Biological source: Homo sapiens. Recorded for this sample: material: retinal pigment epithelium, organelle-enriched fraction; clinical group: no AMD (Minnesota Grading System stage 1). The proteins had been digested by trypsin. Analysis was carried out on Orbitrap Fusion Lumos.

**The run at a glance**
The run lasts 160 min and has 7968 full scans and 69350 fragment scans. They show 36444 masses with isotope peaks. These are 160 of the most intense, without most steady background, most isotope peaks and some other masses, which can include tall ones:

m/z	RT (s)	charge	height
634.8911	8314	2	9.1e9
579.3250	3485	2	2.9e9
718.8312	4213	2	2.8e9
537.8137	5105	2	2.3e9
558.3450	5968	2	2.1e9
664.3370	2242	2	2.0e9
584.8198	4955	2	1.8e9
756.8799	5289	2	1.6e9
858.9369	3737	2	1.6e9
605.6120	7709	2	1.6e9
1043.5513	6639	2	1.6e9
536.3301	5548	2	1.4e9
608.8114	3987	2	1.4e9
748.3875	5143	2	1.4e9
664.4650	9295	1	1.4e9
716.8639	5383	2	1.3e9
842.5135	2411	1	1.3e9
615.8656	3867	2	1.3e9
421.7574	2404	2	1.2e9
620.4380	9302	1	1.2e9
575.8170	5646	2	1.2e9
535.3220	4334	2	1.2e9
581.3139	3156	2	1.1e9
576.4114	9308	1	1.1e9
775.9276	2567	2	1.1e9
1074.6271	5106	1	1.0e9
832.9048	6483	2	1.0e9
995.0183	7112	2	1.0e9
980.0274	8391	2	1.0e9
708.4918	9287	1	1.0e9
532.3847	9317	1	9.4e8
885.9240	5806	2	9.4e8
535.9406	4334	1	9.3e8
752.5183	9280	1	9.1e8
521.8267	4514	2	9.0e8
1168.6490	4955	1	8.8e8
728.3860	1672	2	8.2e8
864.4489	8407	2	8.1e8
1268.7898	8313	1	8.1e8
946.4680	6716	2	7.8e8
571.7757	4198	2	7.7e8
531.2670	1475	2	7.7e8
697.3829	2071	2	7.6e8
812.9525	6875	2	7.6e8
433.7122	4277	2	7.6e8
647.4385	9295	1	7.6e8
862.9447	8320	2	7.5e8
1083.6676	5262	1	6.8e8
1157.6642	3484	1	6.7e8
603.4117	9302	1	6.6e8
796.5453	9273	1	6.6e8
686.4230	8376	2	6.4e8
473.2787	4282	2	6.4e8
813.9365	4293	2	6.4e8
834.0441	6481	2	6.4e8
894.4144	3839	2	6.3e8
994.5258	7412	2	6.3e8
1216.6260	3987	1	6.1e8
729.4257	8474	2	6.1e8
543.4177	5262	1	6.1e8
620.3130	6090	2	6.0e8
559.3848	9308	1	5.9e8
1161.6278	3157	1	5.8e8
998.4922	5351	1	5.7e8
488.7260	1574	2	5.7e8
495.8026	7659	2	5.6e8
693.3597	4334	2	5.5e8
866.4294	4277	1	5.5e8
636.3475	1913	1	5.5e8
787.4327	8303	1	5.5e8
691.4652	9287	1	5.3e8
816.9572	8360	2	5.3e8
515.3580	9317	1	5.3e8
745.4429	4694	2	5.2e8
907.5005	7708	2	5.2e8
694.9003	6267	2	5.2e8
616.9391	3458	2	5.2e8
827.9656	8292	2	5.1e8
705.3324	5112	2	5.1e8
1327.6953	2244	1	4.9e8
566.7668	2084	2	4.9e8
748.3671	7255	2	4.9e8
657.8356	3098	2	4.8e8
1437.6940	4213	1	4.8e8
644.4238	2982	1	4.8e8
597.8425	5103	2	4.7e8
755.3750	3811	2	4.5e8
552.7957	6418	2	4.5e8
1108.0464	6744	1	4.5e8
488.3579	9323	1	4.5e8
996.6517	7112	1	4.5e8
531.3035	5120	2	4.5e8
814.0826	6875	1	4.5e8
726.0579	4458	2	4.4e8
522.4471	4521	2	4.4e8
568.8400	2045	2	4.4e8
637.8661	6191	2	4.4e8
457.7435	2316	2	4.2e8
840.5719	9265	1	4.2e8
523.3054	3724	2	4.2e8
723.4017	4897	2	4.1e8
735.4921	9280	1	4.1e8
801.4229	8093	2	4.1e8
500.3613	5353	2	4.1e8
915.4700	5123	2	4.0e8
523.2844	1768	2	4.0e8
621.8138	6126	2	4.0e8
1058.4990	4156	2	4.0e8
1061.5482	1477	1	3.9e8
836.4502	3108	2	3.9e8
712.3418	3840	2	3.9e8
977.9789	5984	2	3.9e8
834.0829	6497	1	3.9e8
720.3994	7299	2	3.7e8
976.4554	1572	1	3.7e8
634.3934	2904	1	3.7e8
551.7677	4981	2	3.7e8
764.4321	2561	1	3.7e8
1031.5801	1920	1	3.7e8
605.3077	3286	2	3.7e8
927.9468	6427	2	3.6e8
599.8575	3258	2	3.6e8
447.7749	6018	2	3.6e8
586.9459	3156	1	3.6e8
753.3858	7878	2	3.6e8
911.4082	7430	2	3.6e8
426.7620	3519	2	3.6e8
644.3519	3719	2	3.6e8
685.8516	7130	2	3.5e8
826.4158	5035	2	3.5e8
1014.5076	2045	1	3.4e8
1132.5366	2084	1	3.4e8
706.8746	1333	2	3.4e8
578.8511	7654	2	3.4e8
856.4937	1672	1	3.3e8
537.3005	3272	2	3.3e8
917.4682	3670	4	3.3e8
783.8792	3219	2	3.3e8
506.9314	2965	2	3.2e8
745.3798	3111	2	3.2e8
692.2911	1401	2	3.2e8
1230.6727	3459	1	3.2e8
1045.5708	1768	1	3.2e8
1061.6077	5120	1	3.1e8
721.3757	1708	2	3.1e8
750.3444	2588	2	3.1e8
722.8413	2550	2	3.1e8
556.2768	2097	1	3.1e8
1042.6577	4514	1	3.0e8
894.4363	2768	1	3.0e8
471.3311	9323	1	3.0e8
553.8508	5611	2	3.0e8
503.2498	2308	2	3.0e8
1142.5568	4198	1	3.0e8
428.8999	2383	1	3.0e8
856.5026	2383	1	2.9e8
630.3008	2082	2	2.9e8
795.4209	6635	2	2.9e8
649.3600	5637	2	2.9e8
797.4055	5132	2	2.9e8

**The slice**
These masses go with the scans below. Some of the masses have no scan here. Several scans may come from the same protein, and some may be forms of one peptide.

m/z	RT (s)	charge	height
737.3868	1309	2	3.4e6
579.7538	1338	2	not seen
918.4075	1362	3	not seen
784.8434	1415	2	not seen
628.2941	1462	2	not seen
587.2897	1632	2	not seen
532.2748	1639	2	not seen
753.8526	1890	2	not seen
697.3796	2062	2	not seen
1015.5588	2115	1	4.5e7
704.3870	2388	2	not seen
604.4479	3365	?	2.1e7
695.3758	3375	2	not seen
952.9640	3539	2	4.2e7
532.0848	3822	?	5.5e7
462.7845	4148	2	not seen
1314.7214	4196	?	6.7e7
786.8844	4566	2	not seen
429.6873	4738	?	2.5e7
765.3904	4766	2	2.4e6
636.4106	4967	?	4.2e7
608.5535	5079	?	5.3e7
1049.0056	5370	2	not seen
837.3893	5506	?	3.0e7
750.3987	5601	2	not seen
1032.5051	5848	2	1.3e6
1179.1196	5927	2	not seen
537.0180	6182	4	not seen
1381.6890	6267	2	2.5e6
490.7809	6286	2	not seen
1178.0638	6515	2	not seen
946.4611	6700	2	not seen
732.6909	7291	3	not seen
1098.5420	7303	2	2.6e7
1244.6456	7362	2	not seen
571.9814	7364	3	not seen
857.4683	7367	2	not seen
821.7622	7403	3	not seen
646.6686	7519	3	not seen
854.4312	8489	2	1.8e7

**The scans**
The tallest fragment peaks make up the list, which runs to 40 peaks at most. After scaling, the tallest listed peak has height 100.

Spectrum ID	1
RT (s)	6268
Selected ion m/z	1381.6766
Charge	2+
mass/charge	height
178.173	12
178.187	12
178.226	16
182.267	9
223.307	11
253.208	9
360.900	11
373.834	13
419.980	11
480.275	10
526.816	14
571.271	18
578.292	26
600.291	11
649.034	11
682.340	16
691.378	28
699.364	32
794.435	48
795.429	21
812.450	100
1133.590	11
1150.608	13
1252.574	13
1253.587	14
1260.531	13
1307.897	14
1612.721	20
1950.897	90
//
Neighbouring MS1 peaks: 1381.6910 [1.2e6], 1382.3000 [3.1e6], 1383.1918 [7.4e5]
Match: VLEDNKLPGAIC[+57.0215]SLTC[+57.0215]GGADIGTAMAK, probability 90%
Protein: Alpha-aminoadipic semialdehyde dehydrogenase (ALDH7A1, P49419)
Fragment ions: 812.450 -> b7, 1950.897 -> y20, 794.435 -> b7-H2O, 699.364 -> b6, 691.378 -> y7, 578.292 -> y6, 795.429 -> b7-NH3, 1612.721 -> y16, 571.271 -> b5, 682.340 -> b6-NH3, 1253.587 -> y13 iso1, 1252.574 -> y13

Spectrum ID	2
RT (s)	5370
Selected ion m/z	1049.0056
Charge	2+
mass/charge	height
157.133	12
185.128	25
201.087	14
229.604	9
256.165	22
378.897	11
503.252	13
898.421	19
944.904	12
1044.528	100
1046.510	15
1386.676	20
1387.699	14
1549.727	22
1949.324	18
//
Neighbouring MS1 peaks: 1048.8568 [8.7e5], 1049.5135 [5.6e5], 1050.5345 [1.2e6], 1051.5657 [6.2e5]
Match: IAAEYYDNLPHYNSWIK, probability 90%
Protein: Sphingolipid delta(4)-desaturase DES1 (DEGS1, O15121)
Fragment ions: 1044.528 -> y8, 185.128 -> b2, 256.165 -> b3, 1549.727 -> y12, 1386.676 -> y11, 201.087 -> int. AE, 157.133 -> a2

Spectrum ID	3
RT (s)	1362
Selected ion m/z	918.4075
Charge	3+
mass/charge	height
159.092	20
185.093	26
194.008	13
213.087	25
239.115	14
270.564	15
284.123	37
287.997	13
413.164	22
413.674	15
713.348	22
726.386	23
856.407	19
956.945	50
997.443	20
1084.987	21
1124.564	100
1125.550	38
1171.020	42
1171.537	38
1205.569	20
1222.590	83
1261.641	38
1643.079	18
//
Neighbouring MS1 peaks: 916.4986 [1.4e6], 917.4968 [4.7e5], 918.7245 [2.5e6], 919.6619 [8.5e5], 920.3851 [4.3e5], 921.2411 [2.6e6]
Match: DPAEGDGAQPEETPRDGDKPEETQGK, probability 60% or none of these, probability 40%
Protein: Neutral alpha-glucosidase AB (GANAB, Q14697), if the peptide is right
Fragment ions: 956.945 -> y17^2, 1171.020 -> y22^2, 284.123 -> b3, 185.093 -> a2, 213.087 -> b2, 413.164 -> b4, 1084.987 -> y20^2

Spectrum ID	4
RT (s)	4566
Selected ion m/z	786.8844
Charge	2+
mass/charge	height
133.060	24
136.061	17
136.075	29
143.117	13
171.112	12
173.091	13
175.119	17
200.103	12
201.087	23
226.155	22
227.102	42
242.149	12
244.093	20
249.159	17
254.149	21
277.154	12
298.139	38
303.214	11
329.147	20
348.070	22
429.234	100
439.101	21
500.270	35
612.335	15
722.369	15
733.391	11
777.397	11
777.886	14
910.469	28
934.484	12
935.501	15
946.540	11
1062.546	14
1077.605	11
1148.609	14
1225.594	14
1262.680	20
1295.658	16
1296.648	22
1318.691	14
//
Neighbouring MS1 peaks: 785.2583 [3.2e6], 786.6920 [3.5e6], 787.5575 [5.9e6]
Match: AVAEQLFGPQAQAEN, probability 65% or QFAYQNSWGLTTR as its M+1 isotope, probability 10% or none of these, probability 25%
More than one sequence is compatible with the scan.
Protein: Retinaldehyde-binding protein 1 (RLBP1, P12271), if the peptide is right
Fragment ions for the leading candidate: 133.060 -> y1, 244.093 -> y2-H2O, 612.335 -> b6, 777.886 -> p-H2O^2, 143.117 -> a2, 242.149 -> b3, 171.112 -> b2

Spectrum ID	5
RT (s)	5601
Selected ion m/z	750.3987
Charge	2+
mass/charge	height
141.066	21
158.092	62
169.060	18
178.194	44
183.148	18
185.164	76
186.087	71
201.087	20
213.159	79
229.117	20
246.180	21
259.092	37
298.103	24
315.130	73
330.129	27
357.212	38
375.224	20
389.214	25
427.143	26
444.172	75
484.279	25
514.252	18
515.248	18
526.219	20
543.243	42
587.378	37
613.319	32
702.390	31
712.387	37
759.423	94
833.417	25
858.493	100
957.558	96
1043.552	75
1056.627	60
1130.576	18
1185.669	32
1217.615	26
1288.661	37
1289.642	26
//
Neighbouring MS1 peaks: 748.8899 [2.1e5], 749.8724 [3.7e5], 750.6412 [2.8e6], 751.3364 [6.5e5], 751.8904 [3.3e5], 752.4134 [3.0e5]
Match: NAEEVVVGDLVEVK, probability 99%
Protein: Sodium/potassium-transporting ATPase subunit alpha-1 (ATP1A1, P05023) (or a close relative)
Fragment ions: 858.493 -> y8, 957.558 -> y9, 759.423 -> y7, 213.159 -> int. LV, 185.164 -> int. LV-CO, 444.172 -> b4, 315.130 -> b3, 186.087 -> b2, 158.092 -> a2, 1056.627 -> y10, 543.243 -> b5, 357.212 -> y3-H2O, 587.378 -> y5, 259.092 -> int. EE, 1185.669 -> y11, 330.129 -> int. AEE, 427.143 -> b4-NH3, 298.103 -> b3-NH3, 246.180 -> y2, 375.224 -> y3, 229.117 -> int. EV, 201.087 -> int. AE, 526.219 -> b5-NH3, 515.248 -> a5, 169.060 -> b2-NH3

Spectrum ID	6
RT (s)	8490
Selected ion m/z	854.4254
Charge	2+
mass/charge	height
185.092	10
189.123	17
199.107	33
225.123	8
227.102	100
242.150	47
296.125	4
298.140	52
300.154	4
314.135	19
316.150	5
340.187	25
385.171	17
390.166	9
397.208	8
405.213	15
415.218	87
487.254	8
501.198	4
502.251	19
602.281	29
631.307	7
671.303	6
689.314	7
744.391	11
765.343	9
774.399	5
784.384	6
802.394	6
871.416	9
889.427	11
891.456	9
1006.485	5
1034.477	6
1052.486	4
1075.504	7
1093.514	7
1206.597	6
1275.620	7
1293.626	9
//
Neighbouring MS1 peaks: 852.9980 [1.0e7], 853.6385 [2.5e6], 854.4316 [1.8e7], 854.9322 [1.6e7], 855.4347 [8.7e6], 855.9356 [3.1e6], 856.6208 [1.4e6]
Match: LQYPELFDSLSPEAV, probability 99%
Protein: Retinaldehyde-binding protein 1 (RLBP1, P12271)
Fragment ions: 227.102 -> int. PE, 415.218 -> y4, 298.140 -> int. PEA, 242.150 -> b2, 199.107 -> int. PE-CO, 602.281 -> int. PELFD, 340.187 -> int. PEL, 314.135 -> int. SPE, 502.251 -> y5, 189.123 -> y2, 385.171 -> int. SPEA, 405.213 -> b3, 744.391 -> b6, 185.092 -> int. SP, 1293.626 -> b11, 390.166 -> int. YPE, 891.456 -> b7, 225.123 -> b2-NH3, 487.254 -> int. PELF, 397.208 -> y4-H2O, 1275.620 -> b11-H2O, 1075.504 -> b9-H2O, 631.307 -> b5, 689.314 -> int. PELFDS, 1093.514 -> b9, 1206.597 -> b10, 316.150 -> int. DSL, 1006.485 -> b8, 300.154 -> y3-H2O, 296.125 -> int. SPE-H2O

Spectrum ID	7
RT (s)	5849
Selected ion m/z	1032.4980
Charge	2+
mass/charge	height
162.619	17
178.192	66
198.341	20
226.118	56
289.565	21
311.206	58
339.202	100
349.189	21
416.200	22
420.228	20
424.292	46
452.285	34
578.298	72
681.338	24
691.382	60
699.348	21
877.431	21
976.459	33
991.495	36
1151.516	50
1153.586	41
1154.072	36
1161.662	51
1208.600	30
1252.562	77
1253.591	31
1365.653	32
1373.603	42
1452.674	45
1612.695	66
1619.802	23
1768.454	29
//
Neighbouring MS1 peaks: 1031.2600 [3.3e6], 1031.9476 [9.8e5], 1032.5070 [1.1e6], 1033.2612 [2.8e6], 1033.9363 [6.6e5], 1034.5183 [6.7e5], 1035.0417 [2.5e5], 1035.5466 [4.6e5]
Relative to scan 1, this peptide measures about 698.36 Da lighter. Recurring here: scan 1's y6, y7, y13 and y16.
Match: LPGAIC[+57.0215]SLTC[+57.0215]GGADIGTAMAK, probability 99%
Protein: Alpha-aminoadipic semialdehyde dehydrogenase (ALDH7A1, P49419)
Fragment ions: 339.202 -> b4, 1252.562 -> y13, 578.298 -> y6, 1612.695 -> y16, 691.382 -> y7, 311.206 -> a4, 226.118 -> int. PGA, 1151.516 -> y12, 424.292 -> a5, 1452.674 -> y15, 1373.603 -> b14, 991.495 -> y11, 452.285 -> b5, 1365.653 -> y14, 681.338 -> b7-H2O, 349.189 -> y3, 877.431 -> y9, 699.348 -> b7, 420.228 -> y4

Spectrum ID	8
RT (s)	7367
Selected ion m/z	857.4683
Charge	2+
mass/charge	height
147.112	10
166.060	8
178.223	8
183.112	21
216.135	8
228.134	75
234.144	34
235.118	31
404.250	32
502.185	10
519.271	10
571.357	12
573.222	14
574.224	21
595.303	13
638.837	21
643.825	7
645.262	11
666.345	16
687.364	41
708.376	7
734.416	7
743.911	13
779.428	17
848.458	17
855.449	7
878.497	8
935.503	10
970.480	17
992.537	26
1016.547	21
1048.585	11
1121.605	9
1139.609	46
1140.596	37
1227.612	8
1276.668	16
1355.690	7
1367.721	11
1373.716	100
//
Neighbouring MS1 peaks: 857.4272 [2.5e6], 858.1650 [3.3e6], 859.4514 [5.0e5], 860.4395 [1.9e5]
Match: GAVLPHFNVLFDGLSK, probability 99%
Protein: Protein VAC14 homolog (VAC14, Q08AM6)
Fragment ions: 1373.716 -> y12, 228.134 -> b3, 1139.609 -> y10, 687.364 -> y12^2, 234.144 -> y2, 404.250 -> y4, 235.118 -> int. PH, 992.537 -> y9, 638.837 -> y11^2, 848.458 -> p-H2O^2, 779.428 -> y7, 1276.668 -> y11, 666.345 -> y6, 743.911 -> y13^2, 1367.721 -> b13, 1048.585 -> b10, 935.503 -> b9, 147.112 -> y1, 519.271 -> y5, 1121.605 -> y10-H2O, 216.135 -> y2-H2O, 878.497 -> y8

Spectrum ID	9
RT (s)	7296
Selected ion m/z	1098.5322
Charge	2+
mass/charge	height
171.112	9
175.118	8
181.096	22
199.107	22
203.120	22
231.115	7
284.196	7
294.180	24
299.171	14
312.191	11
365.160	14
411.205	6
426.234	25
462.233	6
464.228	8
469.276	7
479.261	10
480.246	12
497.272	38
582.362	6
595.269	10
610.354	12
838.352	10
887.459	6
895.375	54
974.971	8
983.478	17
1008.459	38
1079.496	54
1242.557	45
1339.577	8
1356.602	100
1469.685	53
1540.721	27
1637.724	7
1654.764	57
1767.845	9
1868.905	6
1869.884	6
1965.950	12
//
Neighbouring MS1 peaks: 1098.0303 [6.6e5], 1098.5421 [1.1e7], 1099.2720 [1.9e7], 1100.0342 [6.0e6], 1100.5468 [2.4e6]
Match: MVPTINAINYALGNEM[+15.9949]VC[+71.0371]R, probability 75% or none of these, probability 25%
Protein: RPE-retinal G protein-coupled receptor (RGR, P47804), if the peptide is right
Fragment ions: 1356.602 -> y11, 1654.764 -> y14, 895.375 -> y7, 1079.496 -> y9, 1469.685 -> y12, 1242.557 -> y10, 1008.459 -> y8, 497.272 -> int. PTINA, 1540.721 -> y13, 426.234 -> int. PTIN, 294.180 -> int. PTI-H2O, 181.096 -> int. PT-H2O, 203.120 -> a2, 199.107 -> int. PT, 983.478 -> y17^2, 299.171 -> int. INA, 610.354 -> int. PTINAI, 1965.950 -> y17, 312.191 -> int. PTI, 838.352 -> y6, 595.269 -> y4, 1767.845 -> y15, 171.112 -> int. LG, 1339.577 -> y11-NH3, 175.118 -> y1, 974.971 -> y17-NH3^2, 231.115 -> b2, 411.205 -> b4-H2O, 462.233 -> int. AINY, 1868.905 -> y16

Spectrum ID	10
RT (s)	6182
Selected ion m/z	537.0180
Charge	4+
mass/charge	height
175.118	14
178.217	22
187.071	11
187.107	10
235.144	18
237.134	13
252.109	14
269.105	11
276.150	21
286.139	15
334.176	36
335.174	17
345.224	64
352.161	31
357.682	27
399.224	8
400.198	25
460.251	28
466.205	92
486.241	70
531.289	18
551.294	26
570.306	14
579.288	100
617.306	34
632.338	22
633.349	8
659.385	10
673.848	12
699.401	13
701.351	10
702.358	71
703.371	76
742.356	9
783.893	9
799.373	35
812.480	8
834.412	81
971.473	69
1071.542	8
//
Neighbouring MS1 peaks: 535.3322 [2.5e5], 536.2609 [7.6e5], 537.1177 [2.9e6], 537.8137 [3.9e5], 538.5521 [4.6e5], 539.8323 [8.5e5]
Match: DVHNIYGLYVHMATADGLR, probability 99%
Protein: Neutral alpha-glucosidase AB (GANAB, Q14697)
Fragment ions: 579.288 -> b5, 466.205 -> b4, 834.412 -> y8, 703.371 -> y7, 702.358 -> y13^2, 486.241 -> y9^2, 971.473 -> y9, 345.224 -> y3, 334.176 -> int. IYG, 799.373 -> b7, 617.306 -> y11^2, 352.161 -> b3, 460.251 -> y4, 551.294 -> a5, 400.198 -> int. YVH, 632.338 -> y6, 531.289 -> y5, 286.139 -> int. DGL, 252.109 -> int. HN, 175.118 -> y1, 237.134 -> int. VH, 673.848 -> y12^2, 269.105 -> int. HM, 187.071 -> int. AD, 187.107 -> a2, 742.356 -> b6, 783.893 -> y14^2

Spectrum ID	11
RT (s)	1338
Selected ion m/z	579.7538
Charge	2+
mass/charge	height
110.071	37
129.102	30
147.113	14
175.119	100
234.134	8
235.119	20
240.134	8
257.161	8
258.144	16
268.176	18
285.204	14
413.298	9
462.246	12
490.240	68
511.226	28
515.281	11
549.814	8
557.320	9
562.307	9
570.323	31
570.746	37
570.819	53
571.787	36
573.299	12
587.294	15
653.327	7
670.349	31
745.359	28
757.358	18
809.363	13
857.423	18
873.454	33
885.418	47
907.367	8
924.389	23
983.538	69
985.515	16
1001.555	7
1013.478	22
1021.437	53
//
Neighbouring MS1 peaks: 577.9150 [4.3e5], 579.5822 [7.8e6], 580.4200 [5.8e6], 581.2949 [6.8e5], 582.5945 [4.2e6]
Match: HPDDEMMKR, probability 99%
Protein: Cartilage-associated protein (CRTAP, O75718)
Fragment ions: 175.119 -> y1, 1021.437 -> y8, 110.071 -> immonium H, 570.746 -> p-H2O^2, 511.226 -> y8^2, 924.389 -> y7, 235.119 -> b2, 809.363 -> y6, 907.367 -> y7-NH3
Looks chimeric with: KRKPAWTDR (2+), giving 285.204 -> b2, 413.298 -> b3, 745.359 -> y6, 873.454 -> y7, 983.538 -> b8

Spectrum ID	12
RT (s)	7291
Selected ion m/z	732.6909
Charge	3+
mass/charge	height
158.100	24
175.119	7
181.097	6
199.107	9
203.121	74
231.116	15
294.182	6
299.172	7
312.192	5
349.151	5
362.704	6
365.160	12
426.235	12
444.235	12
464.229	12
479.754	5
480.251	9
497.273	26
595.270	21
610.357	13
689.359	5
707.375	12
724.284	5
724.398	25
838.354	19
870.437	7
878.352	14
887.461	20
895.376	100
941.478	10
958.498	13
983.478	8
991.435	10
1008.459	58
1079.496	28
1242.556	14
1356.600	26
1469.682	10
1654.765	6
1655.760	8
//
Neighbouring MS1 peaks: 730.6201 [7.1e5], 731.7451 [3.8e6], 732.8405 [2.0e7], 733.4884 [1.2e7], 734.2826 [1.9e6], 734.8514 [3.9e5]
Match: MVPTINAINYALGNEM[+15.9949]VC[+71.0371]R, probability 75% or none of these, probability 25%
Protein: RPE-retinal G protein-coupled receptor (RGR, P47804), if the peptide is right
Fragment ions: 895.376 -> y7, 203.121 -> a2, 1008.459 -> y8, 1079.496 -> y9, 1356.600 -> y11, 497.273 -> int. PTINA, 595.270 -> y4, 838.354 -> y6, 231.116 -> b2, 1242.556 -> y10, 878.352 -> y7-NH3, 610.357 -> int. PTINAI, 426.235 -> int. PTIN, 991.435 -> y8-NH3, 1469.682 -> y12, 199.107 -> int. PT, 1655.760 -> y14 iso1, 983.478 -> y17^2, 175.119 -> y1, 299.172 -> int. INA, 294.182 -> int. PTI-H2O, 1654.765 -> y14, 181.097 -> int. PT-H2O, 349.151 -> int. NYA, 312.192 -> int. PTI

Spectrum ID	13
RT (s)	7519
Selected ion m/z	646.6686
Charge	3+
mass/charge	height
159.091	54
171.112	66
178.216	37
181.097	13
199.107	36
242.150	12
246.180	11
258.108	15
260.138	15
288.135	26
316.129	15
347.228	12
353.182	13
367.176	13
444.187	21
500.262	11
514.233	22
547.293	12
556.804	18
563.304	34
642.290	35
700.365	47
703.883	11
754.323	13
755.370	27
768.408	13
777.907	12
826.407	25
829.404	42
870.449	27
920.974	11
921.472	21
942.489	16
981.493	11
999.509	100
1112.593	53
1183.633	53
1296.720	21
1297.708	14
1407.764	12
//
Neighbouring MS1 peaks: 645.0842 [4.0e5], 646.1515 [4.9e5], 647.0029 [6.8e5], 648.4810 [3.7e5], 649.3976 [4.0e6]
Match: PTWEQLALGLEHSETVK, probability 99%
Protein: Thioredoxin domain-containing protein 5 (TXNDC5, Q8NBS9)
Fragment ions: 999.509 -> y9, 171.112 -> a2, 159.091 -> immonium W, 1183.633 -> y11, 1112.593 -> y10, 700.365 -> y6, 829.404 -> y7, 199.107 -> b2, 642.290 -> b5, 563.304 -> y5, 870.449 -> y15^2, 755.370 -> b6, 288.135 -> int. TW, 826.407 -> b7, 514.233 -> b4, 1296.720 -> y12, 921.472 -> b8-H2O, 444.187 -> int. WEQ, 556.804 -> y10^2, 942.489 -> y8, 316.129 -> int. WE, 258.108 -> int. EQ, 260.138 -> int. TW-CO, 768.408 -> y14-H2O^2, 181.097 -> b2-H2O, 367.176 -> b3-H2O, 1407.764 -> y13-NH3, 242.150 -> int. QL, 347.228 -> y3, 246.180 -> y2, 920.974 -> y16^2, 703.883 -> y13-H2O^2, 981.493 -> y9-H2O, 500.262 -> y9^2

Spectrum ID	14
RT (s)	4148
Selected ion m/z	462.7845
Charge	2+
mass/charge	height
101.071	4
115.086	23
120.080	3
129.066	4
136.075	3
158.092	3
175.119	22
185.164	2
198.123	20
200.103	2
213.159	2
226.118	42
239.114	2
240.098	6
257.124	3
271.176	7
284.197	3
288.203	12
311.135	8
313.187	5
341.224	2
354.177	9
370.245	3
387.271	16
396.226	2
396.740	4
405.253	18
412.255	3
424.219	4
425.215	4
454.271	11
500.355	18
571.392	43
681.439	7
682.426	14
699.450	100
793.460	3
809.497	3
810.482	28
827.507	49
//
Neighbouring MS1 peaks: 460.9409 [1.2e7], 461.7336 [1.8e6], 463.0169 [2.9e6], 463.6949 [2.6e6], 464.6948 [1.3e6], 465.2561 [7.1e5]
Match: PQQALVIR, probability 99%
Protein: Sodium/potassium-transporting ATPase subunit alpha-1 (ATP1A1, P05023) (or a close relative)
Fragment ions: 699.450 -> y6, 827.507 -> y7, 571.392 -> y5, 226.118 -> b2, 810.482 -> y7-NH3, 175.119 -> y1, 198.123 -> a2, 500.355 -> y4, 387.271 -> y3, 682.426 -> y6-NH3, 288.203 -> y2, 454.271 -> p-NH3^2, 354.177 -> b3, 271.176 -> y2-NH3, 313.187 -> int. QAL, 101.071 -> immonium Q, 425.215 -> b4, 370.245 -> y3-NH3, 412.255 -> int. QALV, 257.124 -> int. QQ, 284.197 -> int. ALV, 158.092 -> y1-NH3, 185.164 -> int. LV-CO, 213.159 -> int. LV, 200.103 -> int. QA

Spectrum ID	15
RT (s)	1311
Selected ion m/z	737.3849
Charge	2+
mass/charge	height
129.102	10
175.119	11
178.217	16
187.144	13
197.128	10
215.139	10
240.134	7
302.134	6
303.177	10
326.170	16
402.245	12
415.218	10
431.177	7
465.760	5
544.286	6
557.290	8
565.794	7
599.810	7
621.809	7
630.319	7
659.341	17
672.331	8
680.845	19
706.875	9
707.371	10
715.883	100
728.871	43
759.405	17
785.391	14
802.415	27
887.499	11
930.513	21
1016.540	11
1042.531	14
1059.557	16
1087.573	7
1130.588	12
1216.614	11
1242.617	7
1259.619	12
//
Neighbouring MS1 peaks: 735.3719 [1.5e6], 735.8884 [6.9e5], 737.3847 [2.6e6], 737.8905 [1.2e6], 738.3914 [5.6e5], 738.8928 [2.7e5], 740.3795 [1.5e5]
Match: ITEAEKNER[+0.9840]VQR, probability 85% or ITEAEKN[+0.9840]ERVQR, probability 10%
The doubt is over which residue is modified.
Protein: Ezrin (EZR, P15311)
Fragment ions for the leading candidate: 728.871 -> p-NH3^2, 802.415 -> y6, 930.513 -> y7, 680.845 -> y11^2, 1059.557 -> y8, 326.170 -> b3-H2O, 1042.531 -> y8-NH3, 785.391 -> y6-NH3, 187.144 -> a2, 1259.619 -> y10, 1130.588 -> y9, 402.245 -> y3, 175.119 -> y1, 303.177 -> y2, 215.139 -> b2, 197.128 -> b2-H2O, 415.218 -> b4, 557.290 -> y9-NH3^2, 672.331 -> y11-NH3^2, 431.177 -> int. TEAE, 630.319 -> y10^2, 565.794 -> y9^2, 1242.617 -> y10-NH3, 621.809 -> y10-NH3^2, 302.134 -> int. TEA, 465.760 -> y7^2

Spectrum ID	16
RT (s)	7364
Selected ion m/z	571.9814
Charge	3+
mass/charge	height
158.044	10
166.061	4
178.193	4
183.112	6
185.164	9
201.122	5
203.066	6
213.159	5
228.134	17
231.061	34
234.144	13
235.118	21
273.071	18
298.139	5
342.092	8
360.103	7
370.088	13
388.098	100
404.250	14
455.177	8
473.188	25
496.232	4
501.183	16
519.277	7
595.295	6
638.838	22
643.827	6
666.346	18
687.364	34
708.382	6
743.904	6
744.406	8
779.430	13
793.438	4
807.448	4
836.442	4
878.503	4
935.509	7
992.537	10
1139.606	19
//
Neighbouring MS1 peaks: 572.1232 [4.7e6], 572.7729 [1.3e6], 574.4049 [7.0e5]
Same neutral mass as scan 8, in a different charge state and at about the same time. Shared peaks include that scan's y6, y7, y8, y9, y10, y11^2, y12^2 and y13^2.
Match: GAVLPHFNVLFDGLSK, probability 99%
Protein: Protein VAC14 homolog (VAC14, Q08AM6)
Fragment ions: 687.364 -> y12^2, 638.838 -> y11^2, 1139.606 -> y10, 666.346 -> y6, 228.134 -> b3, 404.250 -> y4, 779.430 -> y7, 234.144 -> y2, 992.537 -> y9, 744.406 -> y13^2 iso1, 519.277 -> y5, 935.509 -> b9, 743.904 -> y13^2, 595.295 -> int. PHFNV, 708.382 -> int. PHFNVL, 836.442 -> b8, 878.503 -> y8, 793.438 -> y14^2, 496.232 -> int. PHFN

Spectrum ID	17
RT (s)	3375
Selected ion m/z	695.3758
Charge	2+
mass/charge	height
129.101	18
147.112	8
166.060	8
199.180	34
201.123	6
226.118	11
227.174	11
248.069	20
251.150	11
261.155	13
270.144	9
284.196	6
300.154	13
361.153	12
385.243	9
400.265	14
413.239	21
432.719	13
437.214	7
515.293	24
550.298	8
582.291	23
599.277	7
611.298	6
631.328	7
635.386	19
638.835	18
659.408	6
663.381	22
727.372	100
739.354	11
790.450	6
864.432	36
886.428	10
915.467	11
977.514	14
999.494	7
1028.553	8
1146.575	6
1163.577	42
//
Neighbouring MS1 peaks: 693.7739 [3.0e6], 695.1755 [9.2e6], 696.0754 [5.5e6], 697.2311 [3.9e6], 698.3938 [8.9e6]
Match: IIHLEGSYRSSK, probability 85% or none of these, probability 15%
Protein: Cingulin-like protein 1 (CGNL1, Q0VF96)
Fragment ions: 727.372 -> y6, 1163.577 -> y10, 199.180 -> a2, 582.291 -> y10^2, 663.381 -> b6, 635.386 -> a6, 129.101 -> y1-H2O, 638.835 -> y11^2, 300.154 -> int. LEG, 227.174 -> b2, 251.150 -> int. IH, 147.112 -> y1, 437.214 -> int. HLEG
Looks chimeric with: SC[+57.0215]LLHQFIENK (2+), giving 248.069 -> b2, 261.155 -> y2, 361.153 -> b3, 611.298 -> b5, 739.354 -> b6, 915.467 -> y7, 1028.553 -> y8

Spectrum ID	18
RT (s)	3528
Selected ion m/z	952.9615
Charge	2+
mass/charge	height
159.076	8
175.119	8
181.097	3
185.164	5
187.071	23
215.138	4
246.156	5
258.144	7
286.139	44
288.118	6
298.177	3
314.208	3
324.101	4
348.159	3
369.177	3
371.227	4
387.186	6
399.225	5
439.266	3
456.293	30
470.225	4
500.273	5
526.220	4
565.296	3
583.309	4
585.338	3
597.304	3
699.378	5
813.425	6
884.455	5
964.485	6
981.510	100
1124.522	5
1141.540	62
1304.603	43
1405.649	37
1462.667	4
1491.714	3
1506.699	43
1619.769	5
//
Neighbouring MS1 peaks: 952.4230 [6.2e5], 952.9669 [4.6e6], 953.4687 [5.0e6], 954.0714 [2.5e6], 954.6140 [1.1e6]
Match: GEVITTYC[+57.0215]PANNEPIAR, probability 99%
Protein: Alpha-aminoadipic semialdehyde dehydrogenase (ALDH7A1, P49419)
Fragment ions: 981.510 -> y9, 1141.540 -> y10, 286.139 -> b3, 1506.699 -> y13, 1304.603 -> y11, 1405.649 -> y12, 456.293 -> y4, 187.071 -> b2, 175.119 -> y1, 159.076 -> a2, 258.144 -> a3, 813.425 -> y7, 964.485 -> y9-NH3, 1619.769 -> y14, 246.156 -> y2, 699.378 -> y6, 399.225 -> b4, 884.455 -> y8, 1124.522 -> y10-NH3, 500.273 -> b5, 583.309 -> b6-H2O, 371.227 -> a4, 324.101 -> int. YC[+57.0215], 215.138 -> int. IT, 439.266 -> y4-NH3, 585.338 -> y5, 314.208 -> int. VIT

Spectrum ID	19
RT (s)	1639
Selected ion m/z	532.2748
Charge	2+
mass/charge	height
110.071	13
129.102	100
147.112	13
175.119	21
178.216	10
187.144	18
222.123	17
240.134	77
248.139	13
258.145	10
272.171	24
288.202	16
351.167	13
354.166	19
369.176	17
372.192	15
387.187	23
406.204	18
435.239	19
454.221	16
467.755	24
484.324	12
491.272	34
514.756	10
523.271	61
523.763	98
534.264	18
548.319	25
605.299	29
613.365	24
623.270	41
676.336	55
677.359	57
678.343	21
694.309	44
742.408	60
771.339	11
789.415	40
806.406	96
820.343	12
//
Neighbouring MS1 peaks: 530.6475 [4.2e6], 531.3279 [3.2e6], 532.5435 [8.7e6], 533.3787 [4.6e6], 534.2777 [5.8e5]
Match: EKEELM[+15.9949]LR, probability 99%
Protein: Ezrin (EZR, P15311)
Fragment ions: 523.763 -> p-NH3^2, 806.406 -> y6, 240.134 -> b2-H2O, 523.271 -> p-H2O^2, 742.408 -> y6-CH4SO, 677.359 -> y5, 548.319 -> y4, 467.755 -> y7^2, 613.365 -> y5-CH4SO, 387.187 -> b3, 175.119 -> y1, 435.239 -> y3, 369.176 -> b3-H2O, 288.202 -> y2, 484.324 -> y4-CH4SO, 258.145 -> b2

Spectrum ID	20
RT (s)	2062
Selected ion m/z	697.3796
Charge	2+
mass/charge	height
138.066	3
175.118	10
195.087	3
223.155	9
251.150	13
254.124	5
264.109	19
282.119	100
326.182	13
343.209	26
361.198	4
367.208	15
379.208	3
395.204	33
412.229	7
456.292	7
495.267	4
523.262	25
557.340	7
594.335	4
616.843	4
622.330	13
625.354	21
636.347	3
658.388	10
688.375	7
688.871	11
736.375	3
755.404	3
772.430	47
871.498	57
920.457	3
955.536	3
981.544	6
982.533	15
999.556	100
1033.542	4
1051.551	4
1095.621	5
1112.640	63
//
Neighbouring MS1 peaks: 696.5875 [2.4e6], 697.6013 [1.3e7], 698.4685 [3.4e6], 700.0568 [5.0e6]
Match: SGHLQVNTTLPAR, probability 99%
Protein: RPE-retinal G protein-coupled receptor (RGR, P47804)
Fragment ions: 999.556 -> y9, 282.119 -> b3, 1112.640 -> y10, 871.498 -> y8, 772.430 -> y7, 395.204 -> b4, 343.209 -> y3, 523.262 -> b5, 625.354 -> y11^2, 264.109 -> b3-H2O, 982.533 -> y9-NH3, 367.208 -> a4, 251.150 -> int. HL, 326.182 -> y3-NH3, 622.330 -> b6, 688.871 -> p-NH3^2, 175.118 -> y1, 658.388 -> y6, 223.155 -> int. HL-CO, 456.292 -> y4, 557.340 -> y5, 688.375 -> p-H2O^2, 981.544 -> y9-H2O, 254.124 -> a3, 1095.621 -> y10-NH3, 616.843 -> y11-NH3^2, 495.267 -> a5, 1051.551 -> b10, 1033.542 -> b10-H2O, 594.335 -> a6, 736.375 -> b7, 755.404 -> y7-NH3, 195.087 -> int. GH, 379.208 -> int. HLQ, 920.457 -> b9-H2O

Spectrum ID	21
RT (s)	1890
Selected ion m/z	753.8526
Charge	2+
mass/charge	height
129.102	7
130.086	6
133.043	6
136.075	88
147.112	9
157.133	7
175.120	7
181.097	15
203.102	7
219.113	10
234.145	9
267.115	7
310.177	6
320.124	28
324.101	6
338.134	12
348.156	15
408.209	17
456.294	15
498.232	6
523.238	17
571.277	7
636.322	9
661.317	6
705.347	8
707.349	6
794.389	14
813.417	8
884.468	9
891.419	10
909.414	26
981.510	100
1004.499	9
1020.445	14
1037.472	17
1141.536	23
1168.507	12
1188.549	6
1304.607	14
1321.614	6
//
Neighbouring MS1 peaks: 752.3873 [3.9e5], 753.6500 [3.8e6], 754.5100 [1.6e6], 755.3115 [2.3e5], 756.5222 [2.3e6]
Relative to scan 18, this peptide measures about 398.22 Da lighter. Shared peaks include that scan's y1, y4, y7, y8, y9, y10 and y11.
Match: TTYC[+57.0215]PANNEPIAR, probability 99%
Protein: Alpha-aminoadipic semialdehyde dehydrogenase (ALDH7A1, P49419)
Fragment ions: 981.510 -> y9, 136.075 -> immonium Y, 1141.536 -> y10, 456.294 -> y4, 348.156 -> b3-H2O, 1304.607 -> y11, 884.468 -> y8, 813.417 -> y7, 571.277 -> y10^2, 175.120 -> y1, 203.102 -> b2, 324.101 -> int. YC[+57.0215], 133.043 -> immonium C(cam)

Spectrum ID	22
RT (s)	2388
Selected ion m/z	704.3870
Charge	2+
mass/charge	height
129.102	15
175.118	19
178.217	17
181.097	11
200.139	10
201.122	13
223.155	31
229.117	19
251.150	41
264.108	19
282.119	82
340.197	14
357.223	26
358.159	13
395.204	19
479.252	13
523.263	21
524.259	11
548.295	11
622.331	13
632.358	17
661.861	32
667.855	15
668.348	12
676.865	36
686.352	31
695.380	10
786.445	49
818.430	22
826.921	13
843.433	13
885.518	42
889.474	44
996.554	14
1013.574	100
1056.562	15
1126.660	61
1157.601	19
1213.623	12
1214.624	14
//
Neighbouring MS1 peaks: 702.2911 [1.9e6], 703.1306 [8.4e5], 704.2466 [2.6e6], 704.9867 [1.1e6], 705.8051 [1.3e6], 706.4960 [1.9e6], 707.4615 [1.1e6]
Match: SGHLQVNTTLPAR[+14.0157], probability 35% or none of these, probability 65%
Protein: RPE-retinal G protein-coupled receptor (RGR, P47804), if the peptide is right
Fragment ions: 1013.574 -> y9, 282.119 -> b3, 1126.660 -> y10, 786.445 -> y7, 885.518 -> y8, 251.150 -> int. HL, 223.155 -> int. HL-CO, 357.223 -> y3, 523.263 -> b5, 395.204 -> b4, 264.108 -> b3-H2O, 632.358 -> y11^2, 996.554 -> y9-NH3, 340.197 -> y3-NH3, 622.331 -> b6, 695.380 -> p-H2O^2

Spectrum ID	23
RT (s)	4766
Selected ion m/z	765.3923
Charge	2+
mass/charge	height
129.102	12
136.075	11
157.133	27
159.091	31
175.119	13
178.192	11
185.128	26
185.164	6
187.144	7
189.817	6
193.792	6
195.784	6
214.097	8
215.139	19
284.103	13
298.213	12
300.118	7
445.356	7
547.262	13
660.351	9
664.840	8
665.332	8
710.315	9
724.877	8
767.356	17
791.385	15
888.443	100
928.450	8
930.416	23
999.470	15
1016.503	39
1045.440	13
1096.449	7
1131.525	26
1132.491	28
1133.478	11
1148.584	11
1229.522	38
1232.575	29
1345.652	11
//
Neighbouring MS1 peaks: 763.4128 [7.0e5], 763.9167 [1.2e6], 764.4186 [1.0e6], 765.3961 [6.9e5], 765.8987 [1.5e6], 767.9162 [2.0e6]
Match: AILTDQPMIC[+71.0371]TPR, probability 70% or none of these, probability 30%
Protein: Retinol dehydrogenase 10 (RDH10, Q8IZV5), if the peptide is right
Fragment ions: 888.443 -> y7, 1016.503 -> y8, 1232.575 -> y10, 157.133 -> a2, 1131.525 -> y9, 185.128 -> b2, 215.139 -> int. LT, 791.385 -> y6, 999.470 -> y8-NH3, 547.262 -> y4, 175.119 -> y1, 298.213 -> b3, 1345.652 -> y11, 660.351 -> y5, 187.144 -> int. LT-CO

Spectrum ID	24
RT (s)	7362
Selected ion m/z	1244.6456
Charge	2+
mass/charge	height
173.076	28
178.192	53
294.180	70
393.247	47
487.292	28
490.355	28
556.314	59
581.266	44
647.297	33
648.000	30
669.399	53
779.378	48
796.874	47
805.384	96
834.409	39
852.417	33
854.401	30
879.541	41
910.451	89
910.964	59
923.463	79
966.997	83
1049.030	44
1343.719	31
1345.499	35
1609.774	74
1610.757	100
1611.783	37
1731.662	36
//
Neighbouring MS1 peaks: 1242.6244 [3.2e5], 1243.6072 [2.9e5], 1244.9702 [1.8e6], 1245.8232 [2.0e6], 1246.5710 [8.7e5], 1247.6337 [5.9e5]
Match: TGLGHDASIAHTETFAPILYVFK, probability 90%
Protein: Alpha-aminoadipic semialdehyde dehydrogenase (ALDH7A1, P49419)
Fragment ions: 805.384 -> b16^2, 910.451 -> b18^2, 966.997 -> b19^2, 923.463 -> b10, 1609.774 -> b16, 294.180 -> y2, 556.314 -> y4, 669.399 -> y5, 393.247 -> y3, 581.266 -> b6, 879.541 -> y7, 834.409 -> b9-H2O, 852.417 -> b9, 487.292 -> int. PILY

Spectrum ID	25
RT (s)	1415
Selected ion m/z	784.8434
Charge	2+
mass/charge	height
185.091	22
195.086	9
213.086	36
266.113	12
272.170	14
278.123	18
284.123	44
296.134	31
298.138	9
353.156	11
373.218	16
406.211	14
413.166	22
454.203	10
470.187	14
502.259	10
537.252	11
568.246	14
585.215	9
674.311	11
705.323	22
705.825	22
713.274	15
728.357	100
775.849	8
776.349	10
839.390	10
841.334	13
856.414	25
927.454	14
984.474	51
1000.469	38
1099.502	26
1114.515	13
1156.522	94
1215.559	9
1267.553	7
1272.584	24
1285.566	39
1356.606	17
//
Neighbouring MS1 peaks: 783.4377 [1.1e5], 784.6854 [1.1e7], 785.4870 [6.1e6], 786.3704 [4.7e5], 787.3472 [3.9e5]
Match: DPAEGDGAQPEETPR, probability 99%
Protein: Neutral alpha-glucosidase AB (GANAB, Q14697)
Fragment ions: 728.357 -> y6, 1156.522 -> y11, 984.474 -> y9, 284.123 -> b3, 1285.566 -> y12, 213.086 -> b2, 1099.502 -> y10, 856.414 -> y7, 185.091 -> a2, 413.166 -> b4, 1356.606 -> y13, 373.218 -> y3, 713.274 -> b8, 272.170 -> y2, 927.454 -> y8, 470.187 -> b5, 841.334 -> b9, 266.113 -> b3-H2O, 502.259 -> y4, 839.390 -> y7-NH3, 298.138 -> int. PAE, 585.215 -> b6, 1267.553 -> y12-H2O

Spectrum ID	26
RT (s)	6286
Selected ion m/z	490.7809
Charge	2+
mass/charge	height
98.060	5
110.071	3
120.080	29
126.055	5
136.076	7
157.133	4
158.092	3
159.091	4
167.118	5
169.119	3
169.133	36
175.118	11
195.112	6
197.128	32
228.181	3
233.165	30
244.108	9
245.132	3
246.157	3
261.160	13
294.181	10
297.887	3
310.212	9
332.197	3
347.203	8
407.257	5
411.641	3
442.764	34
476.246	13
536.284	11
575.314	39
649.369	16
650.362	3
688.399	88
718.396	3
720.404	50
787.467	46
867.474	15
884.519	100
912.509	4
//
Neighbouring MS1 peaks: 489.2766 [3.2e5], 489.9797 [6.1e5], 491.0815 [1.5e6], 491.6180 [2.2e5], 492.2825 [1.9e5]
Match: LFALE[+14.0157]FAR, probability 85% or none of these, probability 15%
Protein: Retinol dehydrogenase 10 (RDH10, Q8IZV5)
Fragment ions: 720.404 -> y6, 233.165 -> a2, 120.080 -> immonium F, 649.369 -> y5, 867.474 -> y7, 261.160 -> b2, 175.118 -> y1, 536.284 -> y4, 158.092 -> y1-NH3, 332.197 -> b3, 246.157 -> y2

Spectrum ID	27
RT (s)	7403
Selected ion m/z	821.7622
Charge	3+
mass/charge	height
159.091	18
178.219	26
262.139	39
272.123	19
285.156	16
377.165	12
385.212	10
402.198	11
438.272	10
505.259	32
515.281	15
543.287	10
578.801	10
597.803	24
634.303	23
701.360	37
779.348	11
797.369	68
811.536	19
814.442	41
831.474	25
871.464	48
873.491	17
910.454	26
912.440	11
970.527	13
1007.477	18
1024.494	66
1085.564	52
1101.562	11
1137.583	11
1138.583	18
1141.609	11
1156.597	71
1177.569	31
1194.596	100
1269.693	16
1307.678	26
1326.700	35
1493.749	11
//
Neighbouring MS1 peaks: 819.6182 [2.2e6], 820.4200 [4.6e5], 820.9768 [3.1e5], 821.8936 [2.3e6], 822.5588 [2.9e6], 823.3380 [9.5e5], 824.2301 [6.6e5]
Match: KGTDLWLGVDALGLNIYEKDDK, probability 99%
Protein: Ezrin (EZR, P15311)
Fragment ions: 1194.596 -> y10, 1156.597 -> b11, 797.369 -> y6, 1024.494 -> y8, 1085.564 -> b10, 871.464 -> b8, 814.442 -> b7, 262.139 -> y2, 701.360 -> b6, 1326.700 -> b13, 505.259 -> y4, 1177.569 -> y10-NH3, 1307.678 -> y11, 910.454 -> y7, 597.803 -> y10^2, 634.303 -> y5, 272.123 -> int. GVD, 1138.583 -> b11-H2O, 1007.477 -> y8-NH3, 159.091 -> immonium W, 1269.693 -> b12, 285.156 -> int. GLN, 515.281 -> b5, 970.527 -> b9, 377.165 -> y3, 1101.562 -> b20^2, 1137.583 -> y9, 402.198 -> b4, 1493.749 -> y13, 779.348 -> y6-H2O, 578.801 -> b11^2, 543.287 -> b10^2

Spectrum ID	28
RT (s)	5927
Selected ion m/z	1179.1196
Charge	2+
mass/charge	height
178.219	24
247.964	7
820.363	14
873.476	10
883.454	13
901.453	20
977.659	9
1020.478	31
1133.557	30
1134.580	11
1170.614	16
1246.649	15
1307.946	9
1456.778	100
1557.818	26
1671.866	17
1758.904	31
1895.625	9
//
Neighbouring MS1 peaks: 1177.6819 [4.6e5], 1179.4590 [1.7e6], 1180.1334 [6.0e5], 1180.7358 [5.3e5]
Match: KIEEVSNTPLLLTVEVQEC[+57.0215]R, probability 90%
Protein: Testis-expressed protein 2 (TEX2, Q8IWB9)
Fragment ions: 1456.778 -> y12, 1758.904 -> y15, 1020.478 -> y8, 1133.557 -> y9, 1557.818 -> y13, 901.453 -> b8, 1671.866 -> y14, 1170.614 -> p-NH3^2, 1246.649 -> y10, 820.363 -> y6, 883.454 -> b8-H2O

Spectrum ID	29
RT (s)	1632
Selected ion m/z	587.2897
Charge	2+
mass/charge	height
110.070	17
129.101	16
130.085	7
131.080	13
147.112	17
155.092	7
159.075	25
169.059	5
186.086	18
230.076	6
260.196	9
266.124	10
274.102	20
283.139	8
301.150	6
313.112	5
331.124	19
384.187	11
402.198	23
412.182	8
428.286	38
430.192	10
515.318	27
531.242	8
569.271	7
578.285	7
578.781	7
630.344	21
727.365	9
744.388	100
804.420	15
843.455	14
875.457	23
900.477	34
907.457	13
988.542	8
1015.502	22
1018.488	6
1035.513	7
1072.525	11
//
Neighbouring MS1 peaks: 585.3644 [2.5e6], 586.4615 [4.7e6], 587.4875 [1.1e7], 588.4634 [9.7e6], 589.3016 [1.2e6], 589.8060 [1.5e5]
Match: TGDGVNDSPALK, probability 99%
Protein: Sodium/potassium-transporting ATPase subunit alpha-1 (ATP1A1, P05023) (or a close relative)
Fragment ions: 744.388 -> y7, 428.286 -> y4, 900.477 -> y9, 515.318 -> y5, 159.075 -> b2, 402.198 -> a5, 1015.502 -> y10, 630.344 -> y6, 274.102 -> b3, 331.124 -> b4, 147.112 -> y1, 129.101 -> y1-H2O, 843.455 -> y8, 131.080 -> a2, 1072.525 -> y11, 430.192 -> b5, 260.196 -> y2, 727.365 -> y7-NH3, 412.182 -> b5-H2O, 130.085 -> y1-NH3, 578.781 -> p-NH3^2, 578.285 -> p-H2O^2, 230.076 -> int. ND, 313.112 -> b4-H2O

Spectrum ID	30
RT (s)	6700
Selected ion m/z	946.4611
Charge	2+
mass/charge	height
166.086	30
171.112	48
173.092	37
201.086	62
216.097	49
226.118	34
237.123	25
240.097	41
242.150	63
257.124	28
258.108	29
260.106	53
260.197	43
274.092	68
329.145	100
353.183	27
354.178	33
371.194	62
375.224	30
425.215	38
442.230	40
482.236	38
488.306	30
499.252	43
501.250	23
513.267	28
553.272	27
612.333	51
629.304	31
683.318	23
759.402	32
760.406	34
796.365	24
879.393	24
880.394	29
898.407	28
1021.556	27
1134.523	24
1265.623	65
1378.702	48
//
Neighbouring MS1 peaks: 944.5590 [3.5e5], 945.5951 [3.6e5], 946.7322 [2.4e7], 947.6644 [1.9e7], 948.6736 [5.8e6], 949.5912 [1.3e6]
Match: AVAEQLFGPQAQAENTAF, probability 90%
Protein: Retinaldehyde-binding protein 1 (RLBP1, P12271)
Fragment ions: 329.145 -> int. AEQ, 242.150 -> b3, 371.194 -> b4, 612.333 -> b6, 171.112 -> b2, 499.252 -> b5, 442.230 -> int. AEQL, 425.215 -> int. PQAQ, 354.178 -> int. GPQA, 759.402 -> b7, 166.086 -> y1, 353.183 -> b4-H2O, 237.123 -> y2

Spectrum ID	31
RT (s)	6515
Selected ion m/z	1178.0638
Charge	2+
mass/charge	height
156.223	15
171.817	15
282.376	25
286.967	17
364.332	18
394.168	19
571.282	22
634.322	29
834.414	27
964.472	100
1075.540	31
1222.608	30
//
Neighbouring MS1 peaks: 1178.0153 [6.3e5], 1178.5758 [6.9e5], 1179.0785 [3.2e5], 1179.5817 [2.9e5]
Relative to scan 30, this peptide measures about 463.21 Da heavier. Shifted by that mass: scan 30's b2 to 634.322 (b6 here), b4 to 834.414 (b8 here), b6 to 1075.540 (b10 here), b7 to 1222.608 (b11 here).
Match: YDGKAVAEQLFGPQAQAENTAF, probability 60% or none of these, probability 40%
Protein: Retinaldehyde-binding protein 1 (RLBP1, P12271), if the peptide is right
Fragment ions: 1075.540 -> b10, 1222.608 -> b11, 634.322 -> b6, 834.414 -> b8

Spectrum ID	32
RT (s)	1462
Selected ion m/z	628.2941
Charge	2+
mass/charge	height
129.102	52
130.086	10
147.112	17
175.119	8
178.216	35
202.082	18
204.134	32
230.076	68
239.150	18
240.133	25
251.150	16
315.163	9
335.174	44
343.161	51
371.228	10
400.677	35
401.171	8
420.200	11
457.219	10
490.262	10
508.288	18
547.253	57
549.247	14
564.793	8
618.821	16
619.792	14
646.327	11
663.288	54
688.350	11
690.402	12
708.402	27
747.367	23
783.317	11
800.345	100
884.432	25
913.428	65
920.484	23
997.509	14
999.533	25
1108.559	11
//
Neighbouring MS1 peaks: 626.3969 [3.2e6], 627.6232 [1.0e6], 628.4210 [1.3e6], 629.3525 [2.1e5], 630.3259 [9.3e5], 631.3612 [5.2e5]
Match: NDIIHNENMR, probability 99%
Protein: Ezrin (EZR, P15311)
Fragment ions: 800.345 -> y6, 230.076 -> b2, 913.428 -> y7, 663.288 -> y5, 343.161 -> b3, 400.677 -> y6^2, 202.082 -> a2, 251.150 -> int. IH, 549.247 -> y4, 783.317 -> y6-NH3, 420.200 -> y3, 457.219 -> y7^2, 315.163 -> a3, 175.119 -> y1

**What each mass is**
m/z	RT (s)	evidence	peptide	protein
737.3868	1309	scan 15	ITEAEKNER[+0.9840]VQR (site uncertain)	EZR
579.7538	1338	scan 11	HPDDEMMKR	CRTAP
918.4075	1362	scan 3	DPAEGDGAQPEETPRDGDKPEETQGK (uncertain)	GANAB, if the peptide is right
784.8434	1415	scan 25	DPAEGDGAQPEETPR	GANAB
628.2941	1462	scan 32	NDIIHNENMR	EZR
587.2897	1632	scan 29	TGDGVNDSPALK	ATP1A1 (or a close relative)
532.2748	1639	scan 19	EKEELM[+15.9949]LR	EZR
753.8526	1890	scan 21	TTYC[+57.0215]PANNEPIAR	ALDH7A1
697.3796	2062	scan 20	SGHLQVNTTLPAR	RGR
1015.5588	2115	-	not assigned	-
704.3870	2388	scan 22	SGHLQVNTTLPAR[+14.0157] (only a guess)	RGR, if the peptide is right
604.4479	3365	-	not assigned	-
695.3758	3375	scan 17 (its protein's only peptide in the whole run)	IIHLEGSYRSSK	CGNL1 (rests on one peptide)
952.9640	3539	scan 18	GEVITTYC[+57.0215]PANNEPIAR	ALDH7A1
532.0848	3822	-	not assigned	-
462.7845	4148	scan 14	PQQALVIR	ATP1A1 (or a close relative)
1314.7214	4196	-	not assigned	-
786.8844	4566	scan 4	AVAEQLFGPQAQAEN (uncertain)	RLBP1, if the peptide is right
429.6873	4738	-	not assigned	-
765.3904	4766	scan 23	AILTDQPMIC[+71.0371]TPR (uncertain)	RDH10, if the peptide is right
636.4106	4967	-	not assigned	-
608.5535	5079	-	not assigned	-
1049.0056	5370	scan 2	IAAEYYDNLPHYNSWIK	DEGS1
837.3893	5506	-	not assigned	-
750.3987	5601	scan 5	NAEEVVVGDLVEVK	ATP1A1 (or a close relative)
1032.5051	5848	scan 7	LPGAIC[+57.0215]SLTC[+57.0215]GGADIGTAMAK	ALDH7A1
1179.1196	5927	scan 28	KIEEVSNTPLLLTVEVQEC[+57.0215]R	TEX2
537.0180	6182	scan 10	DVHNIYGLYVHMATADGLR	GANAB
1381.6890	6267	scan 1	VLEDNKLPGAIC[+57.0215]SLTC[+57.0215]GGADIGTAMAK	ALDH7A1
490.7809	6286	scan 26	LFALE[+14.0157]FAR	RDH10
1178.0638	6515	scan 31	YDGKAVAEQLFGPQAQAENTAF (uncertain)	RLBP1, if the peptide is right
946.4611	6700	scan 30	AVAEQLFGPQAQAENTAF	RLBP1
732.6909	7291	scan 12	MVPTINAINYALGNEM[+15.9949]VC[+71.0371]R (uncertain)	RGR, if the peptide is right
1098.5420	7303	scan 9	MVPTINAINYALGNEM[+15.9949]VC[+71.0371]R (uncertain)	RGR, if the peptide is right
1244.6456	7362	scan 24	TGLGHDASIAHTETFAPILYVFK	ALDH7A1
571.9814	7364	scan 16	GAVLPHFNVLFDGLSK	VAC14
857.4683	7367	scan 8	GAVLPHFNVLFDGLSK	VAC14
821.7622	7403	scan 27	KGTDLWLGVDALGLNIYEKDDK	EZR
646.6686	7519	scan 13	PTWEQLALGLEHSETVK	TXNDC5
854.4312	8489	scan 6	LQYPELFDSLSPEAV	RLBP1

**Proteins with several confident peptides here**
- Scans 1, 7, 18, 21 and 24: 5 peptides of Alpha-aminoadipic semialdehyde dehydrogenase (ALDH7A1, P49419). These scans cover residues 63-79, 237-263 and 415-437 of its 539 residues.
- Scans 5, 14 and 29: 3 peptides of Sodium/potassium-transporting ATPase subunit alpha-1 (ATP1A1, P05023). These scans cover residues 166-173, 181-194 and 715-726 of its 1023 residues. Each could also come from a close relative.
- Scans 6 and 30: 2 peptides of Retinaldehyde-binding protein 1 (RLBP1, P12271). These scans cover residues 122-136 and 300-317 of its 317 residues. Scans 4 and 31 may belong here too.
- Scans 10 and 25: 2 peptides of Neutral alpha-glucosidase AB (GANAB, Q14697). These scans cover residues 192-206 and 570-588 of its 944 residues. Scan 3 may belong here too.
- Scans 15, 19, 27 and 32: 4 peptides of Ezrin (EZR, P15311). These scans cover residues 212-233, 343-350, 518-529 and 550-559 of its 586 residues.